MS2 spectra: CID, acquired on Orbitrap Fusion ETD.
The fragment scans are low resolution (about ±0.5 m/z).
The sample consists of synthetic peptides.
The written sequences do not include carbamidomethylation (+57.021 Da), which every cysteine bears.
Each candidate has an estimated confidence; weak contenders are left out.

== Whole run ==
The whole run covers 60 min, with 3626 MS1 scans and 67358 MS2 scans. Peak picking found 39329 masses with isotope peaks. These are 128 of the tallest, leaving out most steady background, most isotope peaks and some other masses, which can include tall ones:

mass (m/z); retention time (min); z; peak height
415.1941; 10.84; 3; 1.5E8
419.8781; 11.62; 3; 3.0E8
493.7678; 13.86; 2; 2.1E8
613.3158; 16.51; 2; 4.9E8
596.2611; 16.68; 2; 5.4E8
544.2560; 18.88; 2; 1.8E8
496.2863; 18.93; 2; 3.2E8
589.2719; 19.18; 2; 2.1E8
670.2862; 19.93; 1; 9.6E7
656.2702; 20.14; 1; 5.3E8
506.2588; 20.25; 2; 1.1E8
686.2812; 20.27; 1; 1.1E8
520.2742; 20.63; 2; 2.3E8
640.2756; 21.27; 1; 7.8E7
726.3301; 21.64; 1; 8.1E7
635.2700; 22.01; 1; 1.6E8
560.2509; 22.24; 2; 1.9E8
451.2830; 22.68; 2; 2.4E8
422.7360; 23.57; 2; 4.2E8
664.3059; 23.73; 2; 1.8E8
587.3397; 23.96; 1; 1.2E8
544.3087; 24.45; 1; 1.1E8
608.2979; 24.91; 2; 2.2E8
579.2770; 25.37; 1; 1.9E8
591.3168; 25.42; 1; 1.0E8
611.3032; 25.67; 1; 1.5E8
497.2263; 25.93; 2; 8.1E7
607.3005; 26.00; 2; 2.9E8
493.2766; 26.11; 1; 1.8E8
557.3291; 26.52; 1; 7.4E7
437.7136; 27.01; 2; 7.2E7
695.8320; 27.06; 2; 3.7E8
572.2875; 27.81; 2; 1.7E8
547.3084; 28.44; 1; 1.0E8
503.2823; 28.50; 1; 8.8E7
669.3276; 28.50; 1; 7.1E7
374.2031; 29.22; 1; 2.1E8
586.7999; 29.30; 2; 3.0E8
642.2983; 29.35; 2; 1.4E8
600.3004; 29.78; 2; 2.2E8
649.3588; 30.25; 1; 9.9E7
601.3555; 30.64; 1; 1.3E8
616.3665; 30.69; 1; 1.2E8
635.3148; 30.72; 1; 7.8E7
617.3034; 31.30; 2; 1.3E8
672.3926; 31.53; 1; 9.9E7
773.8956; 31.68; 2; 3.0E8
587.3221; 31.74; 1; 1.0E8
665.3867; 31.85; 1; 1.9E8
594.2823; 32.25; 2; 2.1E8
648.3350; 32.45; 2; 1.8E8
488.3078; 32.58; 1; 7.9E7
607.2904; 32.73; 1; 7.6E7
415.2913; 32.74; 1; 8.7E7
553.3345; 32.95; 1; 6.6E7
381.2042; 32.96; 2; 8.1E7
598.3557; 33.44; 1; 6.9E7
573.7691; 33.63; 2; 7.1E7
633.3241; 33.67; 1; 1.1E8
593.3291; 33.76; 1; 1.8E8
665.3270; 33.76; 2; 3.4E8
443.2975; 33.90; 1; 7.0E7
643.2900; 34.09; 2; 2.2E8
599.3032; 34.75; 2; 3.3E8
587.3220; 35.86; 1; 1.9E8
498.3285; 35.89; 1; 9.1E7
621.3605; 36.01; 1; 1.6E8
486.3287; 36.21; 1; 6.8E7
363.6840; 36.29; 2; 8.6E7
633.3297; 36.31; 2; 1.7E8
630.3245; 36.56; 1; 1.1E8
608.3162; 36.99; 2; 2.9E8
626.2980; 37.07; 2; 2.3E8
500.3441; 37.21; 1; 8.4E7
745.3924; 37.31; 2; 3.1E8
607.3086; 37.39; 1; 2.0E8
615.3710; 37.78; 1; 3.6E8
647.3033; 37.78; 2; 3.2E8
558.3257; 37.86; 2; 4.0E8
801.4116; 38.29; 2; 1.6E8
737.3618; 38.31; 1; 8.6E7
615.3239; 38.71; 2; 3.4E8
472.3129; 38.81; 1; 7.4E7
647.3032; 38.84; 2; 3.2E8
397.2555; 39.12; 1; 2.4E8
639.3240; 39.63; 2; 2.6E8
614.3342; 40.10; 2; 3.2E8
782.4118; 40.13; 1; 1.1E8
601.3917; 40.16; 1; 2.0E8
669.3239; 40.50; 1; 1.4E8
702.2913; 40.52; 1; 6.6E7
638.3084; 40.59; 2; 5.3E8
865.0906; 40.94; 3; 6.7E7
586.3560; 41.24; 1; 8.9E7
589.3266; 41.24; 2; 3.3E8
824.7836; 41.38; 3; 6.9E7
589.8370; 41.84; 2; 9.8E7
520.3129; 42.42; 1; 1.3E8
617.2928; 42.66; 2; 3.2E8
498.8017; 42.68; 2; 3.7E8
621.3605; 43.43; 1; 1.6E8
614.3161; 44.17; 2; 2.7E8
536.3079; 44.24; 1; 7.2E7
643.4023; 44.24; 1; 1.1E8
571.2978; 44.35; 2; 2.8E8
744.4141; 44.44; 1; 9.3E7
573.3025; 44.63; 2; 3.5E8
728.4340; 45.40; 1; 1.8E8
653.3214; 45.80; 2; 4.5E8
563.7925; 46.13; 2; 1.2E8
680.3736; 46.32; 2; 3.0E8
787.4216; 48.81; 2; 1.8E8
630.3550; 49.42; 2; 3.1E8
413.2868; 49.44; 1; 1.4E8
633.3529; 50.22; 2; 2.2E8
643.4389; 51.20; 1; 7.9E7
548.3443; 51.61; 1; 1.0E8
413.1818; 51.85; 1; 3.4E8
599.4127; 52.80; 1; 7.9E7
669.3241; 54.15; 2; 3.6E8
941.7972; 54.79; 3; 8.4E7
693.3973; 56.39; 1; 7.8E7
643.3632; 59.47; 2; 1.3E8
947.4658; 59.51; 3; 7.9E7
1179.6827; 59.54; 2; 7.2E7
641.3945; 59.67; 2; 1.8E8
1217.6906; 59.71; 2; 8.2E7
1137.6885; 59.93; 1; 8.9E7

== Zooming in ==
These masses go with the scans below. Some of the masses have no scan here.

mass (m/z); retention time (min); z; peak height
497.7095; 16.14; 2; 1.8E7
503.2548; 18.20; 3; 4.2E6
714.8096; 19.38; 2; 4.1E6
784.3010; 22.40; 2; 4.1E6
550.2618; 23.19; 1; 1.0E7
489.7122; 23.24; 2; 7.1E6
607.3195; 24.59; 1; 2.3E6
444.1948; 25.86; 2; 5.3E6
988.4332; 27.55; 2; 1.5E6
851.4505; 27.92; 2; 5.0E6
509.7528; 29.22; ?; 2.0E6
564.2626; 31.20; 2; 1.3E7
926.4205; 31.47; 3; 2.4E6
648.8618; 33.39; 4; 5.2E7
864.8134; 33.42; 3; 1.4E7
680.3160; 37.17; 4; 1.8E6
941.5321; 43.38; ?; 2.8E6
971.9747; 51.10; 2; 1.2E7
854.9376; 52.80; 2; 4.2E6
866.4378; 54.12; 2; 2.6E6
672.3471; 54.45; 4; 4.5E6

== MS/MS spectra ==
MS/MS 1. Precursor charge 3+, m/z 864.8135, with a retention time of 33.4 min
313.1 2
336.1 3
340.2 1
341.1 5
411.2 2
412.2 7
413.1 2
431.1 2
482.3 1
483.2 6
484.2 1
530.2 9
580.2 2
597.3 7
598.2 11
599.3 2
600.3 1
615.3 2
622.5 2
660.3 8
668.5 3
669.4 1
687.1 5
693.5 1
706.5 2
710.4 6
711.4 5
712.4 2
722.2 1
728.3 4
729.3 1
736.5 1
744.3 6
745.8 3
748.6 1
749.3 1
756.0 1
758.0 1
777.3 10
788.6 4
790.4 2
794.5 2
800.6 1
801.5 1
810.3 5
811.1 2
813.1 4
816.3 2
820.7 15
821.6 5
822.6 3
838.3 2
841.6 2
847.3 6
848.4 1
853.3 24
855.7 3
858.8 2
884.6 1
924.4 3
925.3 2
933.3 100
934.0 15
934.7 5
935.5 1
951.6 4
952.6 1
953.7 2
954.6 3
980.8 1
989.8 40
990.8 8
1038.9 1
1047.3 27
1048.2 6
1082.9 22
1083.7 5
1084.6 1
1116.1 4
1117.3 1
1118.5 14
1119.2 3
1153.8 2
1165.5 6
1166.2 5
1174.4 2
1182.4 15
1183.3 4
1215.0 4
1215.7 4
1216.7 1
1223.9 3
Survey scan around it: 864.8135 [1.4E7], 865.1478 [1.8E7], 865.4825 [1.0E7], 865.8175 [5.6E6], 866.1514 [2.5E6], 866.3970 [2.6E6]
Proposed sequence: QTGAAADIPQPAVRHQGPEPLLVVK
Conf.: firm, 99%
Ion assignments:
  668.5 y(6)
  951.6 y(9)
  687.1 y(12)++
  820.7 y(15)++
  933.3 y(17)++
  989.8 y(18)++
  660.3 y(18)+++
  1047.3 y(19)++
  1082.9 y(20)++
  1118.5 y(21)++
  1153.8 y(22)++
  1182.4 y(23)++
  728.3 b(8)
  341.1 b(4)-NH3
  412.2 b(5)-NH3
  483.2 b(6)-NH3
  597.3 b(7)-H2O
  598.2 b(7)-NH3
  710.4 b(8)-H2O
  777.3 b(23)-H2O+++
  413.1 b(5)-NH3 iso1
  484.2 b(6)-NH3 iso1
  599.3 b(7)-NH3 iso1
  669.4 y(6) iso1
  729.3 b(8) iso1
  952.6 y(9) iso1

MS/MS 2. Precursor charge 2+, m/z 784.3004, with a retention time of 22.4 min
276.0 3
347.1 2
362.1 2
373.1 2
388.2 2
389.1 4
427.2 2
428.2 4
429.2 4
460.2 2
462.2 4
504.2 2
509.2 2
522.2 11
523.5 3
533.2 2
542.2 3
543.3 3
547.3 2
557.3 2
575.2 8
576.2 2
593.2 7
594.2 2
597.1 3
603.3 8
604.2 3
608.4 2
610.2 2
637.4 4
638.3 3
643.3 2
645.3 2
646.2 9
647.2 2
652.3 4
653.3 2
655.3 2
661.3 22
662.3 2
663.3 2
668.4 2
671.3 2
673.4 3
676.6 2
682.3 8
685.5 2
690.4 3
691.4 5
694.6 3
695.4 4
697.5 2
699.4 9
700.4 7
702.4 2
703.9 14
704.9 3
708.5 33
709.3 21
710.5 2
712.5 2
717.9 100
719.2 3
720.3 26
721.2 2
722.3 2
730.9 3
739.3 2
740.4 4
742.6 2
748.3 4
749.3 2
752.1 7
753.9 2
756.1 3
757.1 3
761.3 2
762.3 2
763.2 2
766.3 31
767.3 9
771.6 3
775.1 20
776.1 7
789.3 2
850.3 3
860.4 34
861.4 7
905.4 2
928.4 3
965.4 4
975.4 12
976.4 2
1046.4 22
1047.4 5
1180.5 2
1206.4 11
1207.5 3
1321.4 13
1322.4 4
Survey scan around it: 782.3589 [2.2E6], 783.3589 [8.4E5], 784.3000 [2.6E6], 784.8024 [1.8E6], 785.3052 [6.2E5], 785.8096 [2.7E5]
Proposed sequence: HSYSQDAADACDID
Conf.: firm, 99%
Ion assignments:
  362.1 y(3)
  522.2 y(4)
  593.2 y(5)
  708.5 y(6)
  850.3 y(8)
  965.4 y(9)
  388.2 b(3)
  603.3 b(5)
  789.3 b(7)
  860.4 b(8)
  975.4 b(9)
  1046.4 b(10)
  1206.4 b(11)
  1321.4 b(12)
  661.3 b(12)++
  717.9 b(13)++
  575.2 y(5)-H2O or a(5)
  775.1 precursor-H2O++
  594.2 y(5) iso1
  604.2 b(5) iso1
  861.4 b(8) iso1
  976.4 b(9) iso1
  1047.4 b(10) iso1
  1207.5 b(11) iso1
  1322.4 b(12) iso1

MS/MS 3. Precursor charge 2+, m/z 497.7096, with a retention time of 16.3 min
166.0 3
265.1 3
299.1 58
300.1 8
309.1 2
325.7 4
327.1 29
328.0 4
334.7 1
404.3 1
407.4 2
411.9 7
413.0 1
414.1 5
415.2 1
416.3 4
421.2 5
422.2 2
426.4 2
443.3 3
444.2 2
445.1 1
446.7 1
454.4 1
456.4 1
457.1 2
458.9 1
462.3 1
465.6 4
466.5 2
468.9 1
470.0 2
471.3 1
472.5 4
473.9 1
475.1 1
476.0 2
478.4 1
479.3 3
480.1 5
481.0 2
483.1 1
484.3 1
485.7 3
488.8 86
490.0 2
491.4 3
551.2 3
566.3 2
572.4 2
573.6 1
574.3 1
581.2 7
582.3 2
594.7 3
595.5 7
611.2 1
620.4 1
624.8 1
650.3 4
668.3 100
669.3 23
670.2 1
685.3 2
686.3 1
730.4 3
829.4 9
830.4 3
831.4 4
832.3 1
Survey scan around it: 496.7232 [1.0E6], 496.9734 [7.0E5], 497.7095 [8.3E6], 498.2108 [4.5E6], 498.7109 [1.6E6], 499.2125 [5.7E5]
Proposed sequence: YYSCRVM(+15.99)
Conf.: firm, 99%
Ion assignments:
  166.0 y(1)
  265.1 y(2)
  421.2 y(3)
  581.2 y(4)
  668.3 y(5)
  831.4 y(6)
  416.3 y(6)++
  327.1 b(2)
  414.1 b(3)
  730.4 b(5)
  829.4 b(6)
  650.3 y(5)-H2O
  309.1 b(2)-H2O
  299.1 a(2)
  488.8 precursor-H2O++
  415.2 b(3) iso1
  422.2 y(3) iso1
  582.3 y(4) iso1
  669.3 y(5) iso1
  830.4 b(6) iso1
  832.3 y(6) iso1

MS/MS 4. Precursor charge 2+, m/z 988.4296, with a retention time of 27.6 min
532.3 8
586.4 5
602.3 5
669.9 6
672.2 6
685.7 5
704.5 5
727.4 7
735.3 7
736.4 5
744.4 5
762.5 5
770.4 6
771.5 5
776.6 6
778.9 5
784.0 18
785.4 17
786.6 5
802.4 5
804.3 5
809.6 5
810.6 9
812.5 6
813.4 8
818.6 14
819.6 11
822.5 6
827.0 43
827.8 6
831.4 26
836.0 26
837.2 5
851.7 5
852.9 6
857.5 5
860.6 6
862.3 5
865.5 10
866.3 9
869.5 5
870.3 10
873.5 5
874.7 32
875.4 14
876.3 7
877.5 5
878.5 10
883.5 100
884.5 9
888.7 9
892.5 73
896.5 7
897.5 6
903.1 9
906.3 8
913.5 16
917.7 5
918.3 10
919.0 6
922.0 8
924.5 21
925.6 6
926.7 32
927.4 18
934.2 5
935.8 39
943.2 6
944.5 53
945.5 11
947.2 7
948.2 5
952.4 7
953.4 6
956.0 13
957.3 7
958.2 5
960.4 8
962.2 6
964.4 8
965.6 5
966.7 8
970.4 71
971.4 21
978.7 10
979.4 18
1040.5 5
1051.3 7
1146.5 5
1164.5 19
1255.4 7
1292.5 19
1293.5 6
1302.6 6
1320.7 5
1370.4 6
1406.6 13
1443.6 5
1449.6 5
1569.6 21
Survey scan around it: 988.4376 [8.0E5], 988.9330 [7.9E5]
Proposed sequence: AQDPDEGHNSIQNYTISS
Conf.: good, 90%
Ion assignments:
  812.5 y(7)
  1320.7 y(12)
  1449.6 y(13)
  831.4 y(15)++
  964.4 b(9)
  1051.3 b(10)
  1164.5 b(11)
  1292.5 b(12)
  1406.6 b(13)
  1569.6 b(14)
  785.4 b(14)++
  836.0 b(15)++
  892.5 b(16)++
  935.8 b(17)++
  1302.6 y(12)-H2O
  1146.5 b(11)-H2O
  979.4 precursor-H2O++
  1293.5 b(12) iso1

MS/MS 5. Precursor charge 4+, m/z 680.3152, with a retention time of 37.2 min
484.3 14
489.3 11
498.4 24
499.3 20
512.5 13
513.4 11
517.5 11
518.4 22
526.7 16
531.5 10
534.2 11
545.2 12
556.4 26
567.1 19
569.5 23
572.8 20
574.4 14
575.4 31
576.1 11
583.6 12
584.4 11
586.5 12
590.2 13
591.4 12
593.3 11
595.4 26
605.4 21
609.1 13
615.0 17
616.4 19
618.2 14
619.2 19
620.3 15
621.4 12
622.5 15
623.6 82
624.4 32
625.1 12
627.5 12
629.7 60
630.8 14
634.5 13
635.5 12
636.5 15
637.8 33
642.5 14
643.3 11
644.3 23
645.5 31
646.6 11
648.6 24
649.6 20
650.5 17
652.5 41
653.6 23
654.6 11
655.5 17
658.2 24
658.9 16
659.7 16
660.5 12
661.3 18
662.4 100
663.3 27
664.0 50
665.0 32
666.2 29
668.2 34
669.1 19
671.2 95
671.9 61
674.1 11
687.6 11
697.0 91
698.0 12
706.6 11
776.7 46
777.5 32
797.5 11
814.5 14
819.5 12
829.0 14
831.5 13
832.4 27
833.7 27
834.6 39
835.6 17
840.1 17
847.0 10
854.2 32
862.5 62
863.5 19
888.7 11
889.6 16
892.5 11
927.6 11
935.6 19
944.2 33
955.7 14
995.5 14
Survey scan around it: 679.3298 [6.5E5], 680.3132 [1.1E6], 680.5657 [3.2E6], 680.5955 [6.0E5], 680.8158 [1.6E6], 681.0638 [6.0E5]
Proposed sequence: FAHVFTEYGNCFTFNHGETLQAK
Conf.: firm, 99%
Ion assignments:
  623.6 y(11)++
  697.0 y(12)++
  776.7 y(13)++
  862.5 y(15)++
  575.4 y(15)+++
  944.2 y(16)++
  629.7 y(16)+++
  832.4 b(7)
  995.5 b(8)
  664.0 b(11)++

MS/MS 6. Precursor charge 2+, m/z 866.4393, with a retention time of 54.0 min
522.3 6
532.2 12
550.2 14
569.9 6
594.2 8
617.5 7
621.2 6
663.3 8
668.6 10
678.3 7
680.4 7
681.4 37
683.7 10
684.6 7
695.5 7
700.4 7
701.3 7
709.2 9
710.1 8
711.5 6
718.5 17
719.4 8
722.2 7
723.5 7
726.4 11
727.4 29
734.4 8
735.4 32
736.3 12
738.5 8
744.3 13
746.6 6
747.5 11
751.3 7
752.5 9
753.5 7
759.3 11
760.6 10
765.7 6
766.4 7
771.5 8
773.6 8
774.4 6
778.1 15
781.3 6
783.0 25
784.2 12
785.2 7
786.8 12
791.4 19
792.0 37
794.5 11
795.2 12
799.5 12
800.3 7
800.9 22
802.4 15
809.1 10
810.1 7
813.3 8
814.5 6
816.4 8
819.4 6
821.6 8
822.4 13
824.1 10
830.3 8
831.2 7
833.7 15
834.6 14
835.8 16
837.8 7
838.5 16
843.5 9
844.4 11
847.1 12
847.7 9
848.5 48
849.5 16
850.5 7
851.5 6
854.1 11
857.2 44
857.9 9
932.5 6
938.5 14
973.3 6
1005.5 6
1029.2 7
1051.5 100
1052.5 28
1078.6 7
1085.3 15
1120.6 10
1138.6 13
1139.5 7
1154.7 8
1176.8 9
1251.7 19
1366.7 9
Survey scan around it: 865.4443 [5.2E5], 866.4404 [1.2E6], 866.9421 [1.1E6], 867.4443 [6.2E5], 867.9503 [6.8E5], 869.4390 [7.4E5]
Proposed sequence: ALGTAAHNMAISLDSFL
Conf.: firm, 99%
Ion assignments:
  594.2 y(5)
  681.4 y(6)
  794.5 y(7)
  695.5 y(13)++
  938.5 b(10)
  1051.5 b(11)
  1138.6 b(12)
  1251.7 b(13)
  1366.7 b(14)
  1120.6 b(12)-H2O
  792.0 b(16)-H2O++
  718.5 b(8)-H2O or b(15)-H2O++
  857.2 precursor-H2O++
  1052.5 b(11) iso1
  1139.5 b(12) iso1

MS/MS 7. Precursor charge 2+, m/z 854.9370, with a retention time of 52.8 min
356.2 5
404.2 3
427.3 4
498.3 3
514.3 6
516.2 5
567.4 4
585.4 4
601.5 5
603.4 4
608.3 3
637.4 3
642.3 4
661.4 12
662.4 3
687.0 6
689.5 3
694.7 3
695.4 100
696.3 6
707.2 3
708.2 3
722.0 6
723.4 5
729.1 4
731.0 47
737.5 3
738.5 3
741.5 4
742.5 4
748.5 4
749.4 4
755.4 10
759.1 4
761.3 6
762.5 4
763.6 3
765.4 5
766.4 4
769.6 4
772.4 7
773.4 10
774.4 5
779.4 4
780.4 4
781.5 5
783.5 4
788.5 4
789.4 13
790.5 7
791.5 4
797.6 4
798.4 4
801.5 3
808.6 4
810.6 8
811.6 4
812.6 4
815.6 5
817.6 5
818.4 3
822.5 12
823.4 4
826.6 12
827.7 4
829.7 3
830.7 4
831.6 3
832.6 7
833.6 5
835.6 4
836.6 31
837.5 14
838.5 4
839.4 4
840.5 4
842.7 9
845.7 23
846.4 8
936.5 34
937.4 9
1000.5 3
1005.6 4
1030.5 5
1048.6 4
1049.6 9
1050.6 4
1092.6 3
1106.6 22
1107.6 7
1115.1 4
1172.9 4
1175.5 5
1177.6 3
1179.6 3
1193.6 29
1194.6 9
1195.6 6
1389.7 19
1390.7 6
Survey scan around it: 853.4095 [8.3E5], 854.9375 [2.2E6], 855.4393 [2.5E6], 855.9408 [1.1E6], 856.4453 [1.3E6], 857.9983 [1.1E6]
Proposed sequence: FTAPVSGIFQFSASLH
Conf.: firm, 99%
Ion assignments:
  356.2 y(3)
  427.3 y(4)
  514.3 y(5)
  661.4 y(6)
  789.4 y(7)
  936.5 y(8)
  1049.6 y(9)
  1106.6 y(10)
  1193.6 y(11)
  1389.7 y(13)
  695.4 y(13)++
  731.0 y(14)++
  603.4 b(6)
  773.4 b(8)
  1048.6 b(10)
  498.3 b(5)-H2O
  642.3 b(7)-H2O
  755.4 b(8)-H2O
  1030.5 b(10)-H2O
  1177.6 b(11)-H2O
  662.4 y(6) iso1
  774.4 b(8) iso1
  790.5 y(7) iso1
  937.4 y(8) iso1
  1050.6 y(9) iso1
  1107.6 y(10) iso1
  1194.6 y(11) iso1
  1390.7 y(13) iso1

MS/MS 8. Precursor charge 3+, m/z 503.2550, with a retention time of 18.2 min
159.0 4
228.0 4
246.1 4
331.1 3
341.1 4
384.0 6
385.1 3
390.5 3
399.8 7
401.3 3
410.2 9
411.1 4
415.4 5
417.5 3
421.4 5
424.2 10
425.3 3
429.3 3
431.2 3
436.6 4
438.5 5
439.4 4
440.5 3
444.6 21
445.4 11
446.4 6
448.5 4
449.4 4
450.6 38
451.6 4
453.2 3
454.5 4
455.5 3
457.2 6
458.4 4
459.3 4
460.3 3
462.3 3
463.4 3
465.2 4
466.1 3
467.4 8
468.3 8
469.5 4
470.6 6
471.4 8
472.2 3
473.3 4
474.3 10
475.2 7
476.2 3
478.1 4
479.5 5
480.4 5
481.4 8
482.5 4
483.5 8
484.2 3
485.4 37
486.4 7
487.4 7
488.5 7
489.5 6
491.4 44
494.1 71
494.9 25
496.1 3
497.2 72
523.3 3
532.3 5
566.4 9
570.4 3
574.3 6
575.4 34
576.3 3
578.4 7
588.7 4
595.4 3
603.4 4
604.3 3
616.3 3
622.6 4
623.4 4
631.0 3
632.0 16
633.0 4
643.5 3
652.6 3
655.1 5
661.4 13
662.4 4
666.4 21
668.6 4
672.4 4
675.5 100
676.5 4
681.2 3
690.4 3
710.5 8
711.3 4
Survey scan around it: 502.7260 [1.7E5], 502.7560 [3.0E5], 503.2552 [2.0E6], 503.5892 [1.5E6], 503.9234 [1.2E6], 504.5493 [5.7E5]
Proposed sequence: SASLHVDHSELQGK
Conf.: firm, 99%
Ion assignments:
  661.4 y(6)
  575.4 y(10)++
  632.0 y(11)++
  675.5 y(12)++
  450.6 y(12)+++
  474.3 y(13)+++
  595.4 b(6)
  710.5 b(7)
  424.2 b(8)++
  566.4 y(10)-H2O++
  666.4 y(12)-H2O++
  662.4 y(6) iso1

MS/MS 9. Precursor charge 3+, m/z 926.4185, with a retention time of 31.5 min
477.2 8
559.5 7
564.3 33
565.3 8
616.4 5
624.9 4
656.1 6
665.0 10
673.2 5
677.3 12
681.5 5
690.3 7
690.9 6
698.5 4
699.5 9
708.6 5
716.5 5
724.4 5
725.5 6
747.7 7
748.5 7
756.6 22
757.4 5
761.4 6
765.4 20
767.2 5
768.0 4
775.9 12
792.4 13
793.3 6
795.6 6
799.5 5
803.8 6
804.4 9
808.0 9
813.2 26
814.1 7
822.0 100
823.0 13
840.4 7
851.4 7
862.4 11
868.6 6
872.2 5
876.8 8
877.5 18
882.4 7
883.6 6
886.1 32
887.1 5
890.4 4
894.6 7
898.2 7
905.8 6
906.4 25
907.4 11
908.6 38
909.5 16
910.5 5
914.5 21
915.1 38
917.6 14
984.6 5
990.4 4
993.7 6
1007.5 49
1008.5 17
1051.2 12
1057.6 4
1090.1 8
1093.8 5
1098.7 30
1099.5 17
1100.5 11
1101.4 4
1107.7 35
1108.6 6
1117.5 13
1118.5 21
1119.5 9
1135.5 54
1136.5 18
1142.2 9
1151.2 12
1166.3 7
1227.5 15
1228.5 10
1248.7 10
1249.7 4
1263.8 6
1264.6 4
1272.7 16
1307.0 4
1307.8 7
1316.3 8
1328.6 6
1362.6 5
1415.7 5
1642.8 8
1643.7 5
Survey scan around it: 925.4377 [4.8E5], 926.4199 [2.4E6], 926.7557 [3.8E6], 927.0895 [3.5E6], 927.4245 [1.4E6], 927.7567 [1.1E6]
Proposed sequence: STEESLHQWETSNIQTNDISDQSK
Conf.: firm, 99%
Ion assignments:
  477.2 y(4)
  564.3 y(5)
  677.3 y(6)
  792.4 y(7)
  906.4 y(8)
  1007.5 y(9)
  1135.5 y(10)
  1248.7 y(11)
  1362.6 y(12)
  725.5 y(13)++
  775.9 y(14)++
  840.4 y(15)++
  1166.3 y(20)++
  1227.5 b(10)
  1328.6 b(11)
  665.0 b(11)++
  1415.7 b(12)
  708.6 b(12)++
  765.4 b(13)++
  1642.8 b(14)
  822.0 b(14)++
  886.1 b(15)++
  993.7 b(17)++
  1051.2 b(18)++
  1107.7 b(19)++
  1151.2 b(20)++
  1272.7 b(22)++
  1316.3 b(23)++
  990.4 y(9)-NH3
  1117.5 y(10)-H2O
  1118.5 y(10)-NH3
  699.5 b(12)-H2O++
  1142.2 b(20)-H2O++
  1098.7 b(19)-H2O++ or b(9)
  565.3 y(5) iso1
  793.3 y(7) iso1
  907.4 y(8) iso1
  1008.5 y(9) iso1
  1119.5 y(10)-NH3 iso1
  1136.5 y(10) iso1
  1228.5 b(10) iso1
  1249.7 y(11) iso1
  1643.7 b(14) iso1

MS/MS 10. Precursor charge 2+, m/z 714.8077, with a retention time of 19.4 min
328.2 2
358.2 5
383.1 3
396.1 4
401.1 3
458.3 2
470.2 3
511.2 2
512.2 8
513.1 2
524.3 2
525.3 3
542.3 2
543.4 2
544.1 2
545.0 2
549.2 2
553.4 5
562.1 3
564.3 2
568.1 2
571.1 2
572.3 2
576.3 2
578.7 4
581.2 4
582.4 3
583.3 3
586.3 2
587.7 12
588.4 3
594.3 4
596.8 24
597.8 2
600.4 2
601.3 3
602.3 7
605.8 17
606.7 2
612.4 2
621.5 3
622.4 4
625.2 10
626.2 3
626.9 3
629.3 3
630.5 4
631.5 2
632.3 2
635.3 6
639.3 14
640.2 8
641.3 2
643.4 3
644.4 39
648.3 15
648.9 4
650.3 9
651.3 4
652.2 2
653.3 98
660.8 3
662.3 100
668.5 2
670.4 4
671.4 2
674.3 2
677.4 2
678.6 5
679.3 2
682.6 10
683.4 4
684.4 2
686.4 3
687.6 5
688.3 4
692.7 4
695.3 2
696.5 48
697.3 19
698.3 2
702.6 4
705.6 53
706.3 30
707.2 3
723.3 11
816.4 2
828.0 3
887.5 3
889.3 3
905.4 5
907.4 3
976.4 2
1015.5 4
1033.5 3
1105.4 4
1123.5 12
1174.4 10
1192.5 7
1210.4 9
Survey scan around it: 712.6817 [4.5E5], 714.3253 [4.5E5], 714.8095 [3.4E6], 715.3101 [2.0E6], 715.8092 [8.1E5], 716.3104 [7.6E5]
Proposed sequence: EEHPTEPSSESLS
Conf.: firm, 99%
Ion assignments:
  706.3 y(7)
  1033.5 y(10)
  650.3 y(12)++
  396.1 b(3)
  594.3 b(5)
  723.3 b(6)
  907.4 b(8)
  1123.5 b(10)
  1210.4 b(11)
  605.8 b(11)++
  662.3 b(12)++
  688.3 y(7)-H2O
  1015.5 y(10)-H2O
  576.3 b(5)-H2O
  889.3 b(8)-H2O
  976.4 b(9)-H2O
  1105.4 b(10)-H2O
  1192.5 b(11)-H2O
  596.8 b(11)-H2O++
  705.6 precursor-H2O++
  707.2 y(7) iso1

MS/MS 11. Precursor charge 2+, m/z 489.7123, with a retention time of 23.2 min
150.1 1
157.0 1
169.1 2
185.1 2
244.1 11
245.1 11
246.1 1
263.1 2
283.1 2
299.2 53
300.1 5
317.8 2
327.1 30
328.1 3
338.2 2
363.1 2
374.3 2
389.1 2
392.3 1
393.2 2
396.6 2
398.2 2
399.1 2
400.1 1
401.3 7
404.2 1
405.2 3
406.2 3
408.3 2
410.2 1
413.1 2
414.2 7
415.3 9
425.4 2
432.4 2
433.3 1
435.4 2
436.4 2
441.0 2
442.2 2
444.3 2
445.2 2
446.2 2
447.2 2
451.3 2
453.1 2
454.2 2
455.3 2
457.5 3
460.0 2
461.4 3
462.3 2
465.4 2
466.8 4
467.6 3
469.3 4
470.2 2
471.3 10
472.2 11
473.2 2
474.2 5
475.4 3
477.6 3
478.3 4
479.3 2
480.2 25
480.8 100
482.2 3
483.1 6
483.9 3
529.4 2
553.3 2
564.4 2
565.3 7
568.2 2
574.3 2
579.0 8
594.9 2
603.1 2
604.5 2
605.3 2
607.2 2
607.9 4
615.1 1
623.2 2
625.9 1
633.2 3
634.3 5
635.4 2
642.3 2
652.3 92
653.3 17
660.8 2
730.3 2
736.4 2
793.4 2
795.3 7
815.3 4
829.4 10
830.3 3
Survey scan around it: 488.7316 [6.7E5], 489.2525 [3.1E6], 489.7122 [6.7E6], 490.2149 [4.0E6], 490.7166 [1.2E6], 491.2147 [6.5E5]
Against scan 3, this peptide measures about 15.99 Da lighter. Recurring here: scan 3's b(2), b(3) and b(6). Shifted by that mass: scan 3's y(3) to 405.2, y(4) to 565.3, y(5) to 652.3, y(6) to 815.3.
Proposed sequence: YYSCRVM
Conf.: firm, 99%
Ion assignments:
  405.2 y(3)
  565.3 y(4)
  652.3 y(5)
  815.3 y(6)
  327.1 b(2)
  414.2 b(3)
  829.4 b(6)
  415.3 b(6)++
  634.3 y(5)-H2O
  299.2 a(2)
  480.8 precursor-H2O++
  635.4 y(5)-H2O iso1
  653.3 y(5) iso1
  830.3 b(6) iso1

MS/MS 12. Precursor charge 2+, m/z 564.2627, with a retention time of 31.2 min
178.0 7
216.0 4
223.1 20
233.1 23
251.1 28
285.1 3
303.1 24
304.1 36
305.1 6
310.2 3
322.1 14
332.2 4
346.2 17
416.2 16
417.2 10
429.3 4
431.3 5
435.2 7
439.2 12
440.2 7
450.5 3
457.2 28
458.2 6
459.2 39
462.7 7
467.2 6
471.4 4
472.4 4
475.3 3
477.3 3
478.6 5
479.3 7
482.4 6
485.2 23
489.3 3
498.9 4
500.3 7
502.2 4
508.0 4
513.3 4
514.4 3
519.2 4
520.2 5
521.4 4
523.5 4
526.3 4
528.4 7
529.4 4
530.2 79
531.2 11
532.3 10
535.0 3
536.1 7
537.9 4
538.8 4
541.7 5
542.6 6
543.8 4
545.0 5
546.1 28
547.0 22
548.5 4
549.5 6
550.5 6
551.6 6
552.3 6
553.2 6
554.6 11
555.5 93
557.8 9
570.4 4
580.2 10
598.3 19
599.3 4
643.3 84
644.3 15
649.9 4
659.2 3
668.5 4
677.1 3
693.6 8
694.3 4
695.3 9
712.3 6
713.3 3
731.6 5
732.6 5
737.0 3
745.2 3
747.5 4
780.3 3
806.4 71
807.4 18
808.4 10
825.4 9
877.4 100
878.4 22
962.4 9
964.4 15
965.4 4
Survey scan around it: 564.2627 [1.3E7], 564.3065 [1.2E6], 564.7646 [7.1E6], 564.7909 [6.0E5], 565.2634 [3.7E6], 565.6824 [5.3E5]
Proposed sequence: YSAYLNIHM(+15.99)
Conf.: firm, 99%
Ion assignments:
  303.1 y(2)
  416.2 y(3)
  530.2 y(4)
  643.3 y(5)
  806.4 y(6)
  877.4 y(7)
  439.2 y(7)++
  964.4 y(8)
  251.1 b(2)
  322.1 b(3)
  485.2 b(4)
  598.3 b(5)
  712.3 b(6)
  825.4 b(7)
  962.4 b(8)
  285.1 y(2)-H2O
  233.1 b(2)-H2O
  304.1 b(3)-H2O
  467.2 b(4)-H2O
  580.2 b(5)-H2O
  694.3 b(6)-H2O
  695.3 b(6)-NH3
  223.1 a(2)
  457.2 a(4)
  555.5 precursor-H2O++
  531.2 y(4) iso1
  599.3 b(5) iso1
  644.3 y(5) iso1
  713.3 b(6) iso1
  878.4 y(7) iso1
  965.4 y(8) iso1

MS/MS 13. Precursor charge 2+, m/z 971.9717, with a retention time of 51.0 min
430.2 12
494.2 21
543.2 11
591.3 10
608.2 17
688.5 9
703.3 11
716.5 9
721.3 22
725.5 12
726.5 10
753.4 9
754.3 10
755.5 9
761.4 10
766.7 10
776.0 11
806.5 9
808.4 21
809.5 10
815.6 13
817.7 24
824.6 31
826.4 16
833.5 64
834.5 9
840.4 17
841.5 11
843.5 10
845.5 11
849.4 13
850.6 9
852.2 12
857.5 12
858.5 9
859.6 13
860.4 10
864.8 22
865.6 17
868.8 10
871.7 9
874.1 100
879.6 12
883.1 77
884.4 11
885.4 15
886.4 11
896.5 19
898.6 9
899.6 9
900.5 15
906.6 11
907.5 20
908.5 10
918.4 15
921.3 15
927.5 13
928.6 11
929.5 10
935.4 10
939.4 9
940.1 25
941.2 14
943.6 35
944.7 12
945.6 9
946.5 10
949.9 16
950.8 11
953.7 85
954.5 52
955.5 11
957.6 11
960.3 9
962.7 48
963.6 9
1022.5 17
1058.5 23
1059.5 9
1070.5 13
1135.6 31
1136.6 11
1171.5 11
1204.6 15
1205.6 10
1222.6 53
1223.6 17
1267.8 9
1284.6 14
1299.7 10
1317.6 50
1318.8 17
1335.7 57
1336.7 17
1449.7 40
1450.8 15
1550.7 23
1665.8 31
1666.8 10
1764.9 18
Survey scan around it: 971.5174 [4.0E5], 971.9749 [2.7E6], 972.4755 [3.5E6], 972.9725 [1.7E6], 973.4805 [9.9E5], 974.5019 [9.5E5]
Proposed sequence: EELSAELLHLSLNTDVC
Conf.: firm, 99%
Ion assignments:
  494.2 y(4)
  608.2 y(5)
  721.3 y(6)
  808.4 y(7)
  921.3 y(8)
  1058.5 y(9)
  1171.5 y(10)
  1284.6 y(11)
  907.5 y(16)++
  885.4 b(8)
  1022.5 b(9)
  1135.6 b(10)
  1222.6 b(11)
  1335.7 b(12)
  1449.7 b(13)
  1550.7 b(14)
  1665.8 b(15)
  833.5 b(15)++
  1764.9 b(16)
  883.1 b(16)++
  703.3 y(6)-H2O
  754.3 b(7)-H2O
  1204.6 b(11)-H2O
  1317.6 b(12)-H2O
  857.5 a(8)
  962.7 precursor-H2O++
  809.5 y(7) iso1
  1059.5 y(9) iso1
  1136.6 b(10) iso1
  1205.6 b(11)-H2O iso1
  1223.6 b(11) iso1
  1318.8 b(12)-H2O iso1
  1336.7 b(12) iso1
  1450.8 b(13) iso1
  1666.8 b(15) iso1

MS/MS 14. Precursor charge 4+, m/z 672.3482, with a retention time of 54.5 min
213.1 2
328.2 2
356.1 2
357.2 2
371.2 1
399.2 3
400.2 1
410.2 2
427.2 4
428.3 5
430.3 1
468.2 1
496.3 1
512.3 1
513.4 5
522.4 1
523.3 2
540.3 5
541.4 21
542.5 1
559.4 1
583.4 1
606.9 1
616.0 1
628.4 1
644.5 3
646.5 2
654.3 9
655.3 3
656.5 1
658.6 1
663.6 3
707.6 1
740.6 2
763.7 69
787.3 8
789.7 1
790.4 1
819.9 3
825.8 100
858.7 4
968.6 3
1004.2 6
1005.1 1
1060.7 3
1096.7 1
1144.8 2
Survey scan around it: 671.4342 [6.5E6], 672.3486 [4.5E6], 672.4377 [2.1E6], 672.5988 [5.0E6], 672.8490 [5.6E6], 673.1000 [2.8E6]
Proposed sequence: VDAIPALADELVMEHGNLMEHLLR
Conf.: good, 90%
Ion assignments:
  513.4 y(8)++
  968.6 y(16)++
  1004.2 y(17)++
  1060.7 y(18)++
  1144.8 y(20)++
  763.7 y(20)+++
  399.2 b(4)

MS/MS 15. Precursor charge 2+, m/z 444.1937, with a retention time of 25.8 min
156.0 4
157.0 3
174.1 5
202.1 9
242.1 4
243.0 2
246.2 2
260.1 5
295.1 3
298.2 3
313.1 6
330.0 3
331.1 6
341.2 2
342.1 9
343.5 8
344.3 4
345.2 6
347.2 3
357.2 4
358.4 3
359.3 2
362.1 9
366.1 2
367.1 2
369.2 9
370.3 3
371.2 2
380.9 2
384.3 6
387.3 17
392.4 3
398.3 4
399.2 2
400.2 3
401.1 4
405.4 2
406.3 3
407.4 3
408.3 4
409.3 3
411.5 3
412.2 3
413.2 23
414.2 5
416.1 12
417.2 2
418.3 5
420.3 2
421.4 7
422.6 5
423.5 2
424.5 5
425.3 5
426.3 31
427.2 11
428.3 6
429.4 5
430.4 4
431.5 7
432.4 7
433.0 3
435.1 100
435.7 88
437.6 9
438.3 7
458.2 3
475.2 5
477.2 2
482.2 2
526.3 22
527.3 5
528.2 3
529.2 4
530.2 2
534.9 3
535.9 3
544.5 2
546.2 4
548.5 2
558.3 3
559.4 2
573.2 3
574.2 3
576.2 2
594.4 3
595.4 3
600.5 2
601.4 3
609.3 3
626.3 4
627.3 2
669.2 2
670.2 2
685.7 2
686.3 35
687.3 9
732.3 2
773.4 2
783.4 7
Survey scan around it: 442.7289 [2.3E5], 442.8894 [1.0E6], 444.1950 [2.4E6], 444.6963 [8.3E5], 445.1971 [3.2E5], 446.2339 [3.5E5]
Proposed sequence: NSCLAWH
Conf.: firm, 99%
Ion assignments:
  156.0 y(1)
  342.1 y(2)
  413.2 y(3)
  526.3 y(4)
  686.3 y(5)
  773.4 y(6)
  387.3 y(6)++
  202.1 b(2)
  362.1 b(3)
  475.2 b(4)
  546.2 b(5)
  732.3 b(6)
  345.2 b(3)-NH3
  529.2 b(5)-NH3
  174.1 a(2)
  435.1 precursor-H2O++
  414.2 y(3) iso1
  527.3 y(4) iso1
  687.3 y(5) iso1

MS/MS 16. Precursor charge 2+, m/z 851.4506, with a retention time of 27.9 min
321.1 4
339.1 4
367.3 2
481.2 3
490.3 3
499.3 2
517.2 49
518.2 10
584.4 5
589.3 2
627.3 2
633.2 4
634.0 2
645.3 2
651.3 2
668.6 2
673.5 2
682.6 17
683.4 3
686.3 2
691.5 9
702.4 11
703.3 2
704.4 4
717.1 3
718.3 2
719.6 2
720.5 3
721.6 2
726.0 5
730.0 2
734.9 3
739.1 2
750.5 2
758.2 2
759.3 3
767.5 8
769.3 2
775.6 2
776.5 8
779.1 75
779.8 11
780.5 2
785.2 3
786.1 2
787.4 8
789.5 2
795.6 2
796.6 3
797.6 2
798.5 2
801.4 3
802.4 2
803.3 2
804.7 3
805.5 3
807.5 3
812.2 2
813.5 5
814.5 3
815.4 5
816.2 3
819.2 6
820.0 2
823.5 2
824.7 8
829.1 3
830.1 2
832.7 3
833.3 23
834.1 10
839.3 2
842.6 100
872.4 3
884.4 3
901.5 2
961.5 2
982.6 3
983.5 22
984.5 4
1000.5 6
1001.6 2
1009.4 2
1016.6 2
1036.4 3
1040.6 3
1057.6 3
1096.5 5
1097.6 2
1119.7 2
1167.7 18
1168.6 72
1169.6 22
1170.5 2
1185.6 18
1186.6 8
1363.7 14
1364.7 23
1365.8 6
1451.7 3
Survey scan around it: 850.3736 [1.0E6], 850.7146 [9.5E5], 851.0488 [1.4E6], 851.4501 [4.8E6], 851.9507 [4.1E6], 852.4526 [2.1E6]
Proposed sequence: QPIPVASHAVGQPVSTGG
Conf.: firm, 99%
Ion assignments:
  517.2 y(6)
  645.3 y(7)
  702.4 y(8)
  801.4 y(9)
  872.4 y(10)
  1009.4 y(11)
  1096.5 y(12)
  1363.7 y(15)
  787.4 y(17)++
  339.1 b(3)
  1000.5 b(10)
  1057.6 b(11)
  1185.6 b(12)
  691.5 b(14)++
  499.3 y(6)-H2O
  627.3 y(7)-H2O
  589.3 b(6)-NH3
  813.5 b(8)-NH3
  884.4 b(9)-NH3
  982.6 b(10)-H2O
  983.5 b(10)-NH3
  1040.6 b(11)-NH3
  1168.6 b(12)-NH3
  1364.7 b(14)-NH3
  1451.7 b(15)-NH3
  776.5 b(16)-H2O++
  682.6 y(15)++ or b(14)-H2O++
  1167.7 y(13) or b(12)-H2O
  842.6 precursor-H2O++
  703.3 y(8) iso1
  814.5 b(8)-NH3 iso1
  984.5 b(10)-NH3 iso1
  1001.6 b(10) iso1
  1097.6 y(12) iso1
  1169.6 b(12)-NH3 iso1
  1186.6 b(12) iso1
  1365.8 b(14)-NH3 iso1

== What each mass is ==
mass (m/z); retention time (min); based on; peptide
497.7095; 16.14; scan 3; YYSCRVM(+15.99)
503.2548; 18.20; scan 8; SASLHVDHSELQGK
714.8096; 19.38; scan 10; EEHPTEPSSESLS
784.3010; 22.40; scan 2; HSYSQDAADACDID
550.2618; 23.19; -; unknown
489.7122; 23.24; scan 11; YYSCRVM
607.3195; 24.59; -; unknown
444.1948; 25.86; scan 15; NSCLAWH
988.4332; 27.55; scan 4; AQDPDEGHNSIQNYTISS
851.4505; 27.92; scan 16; QPIPVASHAVGQPVSTGG
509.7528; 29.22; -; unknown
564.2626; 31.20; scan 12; YSAYLNIHM(+15.99)
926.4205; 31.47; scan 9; STEESLHQWETSNIQTNDISDQSK
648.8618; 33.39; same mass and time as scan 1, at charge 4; QTGAAADIPQPAVRHQGPEPLLVVK
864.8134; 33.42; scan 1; QTGAAADIPQPAVRHQGPEPLLVVK
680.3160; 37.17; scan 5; FAHVFTEYGNCFTFNHGETLQAK
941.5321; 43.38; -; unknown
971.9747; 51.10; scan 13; EELSAELLHLSLNTDVC
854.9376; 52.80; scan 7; FTAPVSGIFQFSASLH
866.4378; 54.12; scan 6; ALGTAAHNMAISLDSFL
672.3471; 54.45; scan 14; VDAIPALADELVMEHGNLMEHLLR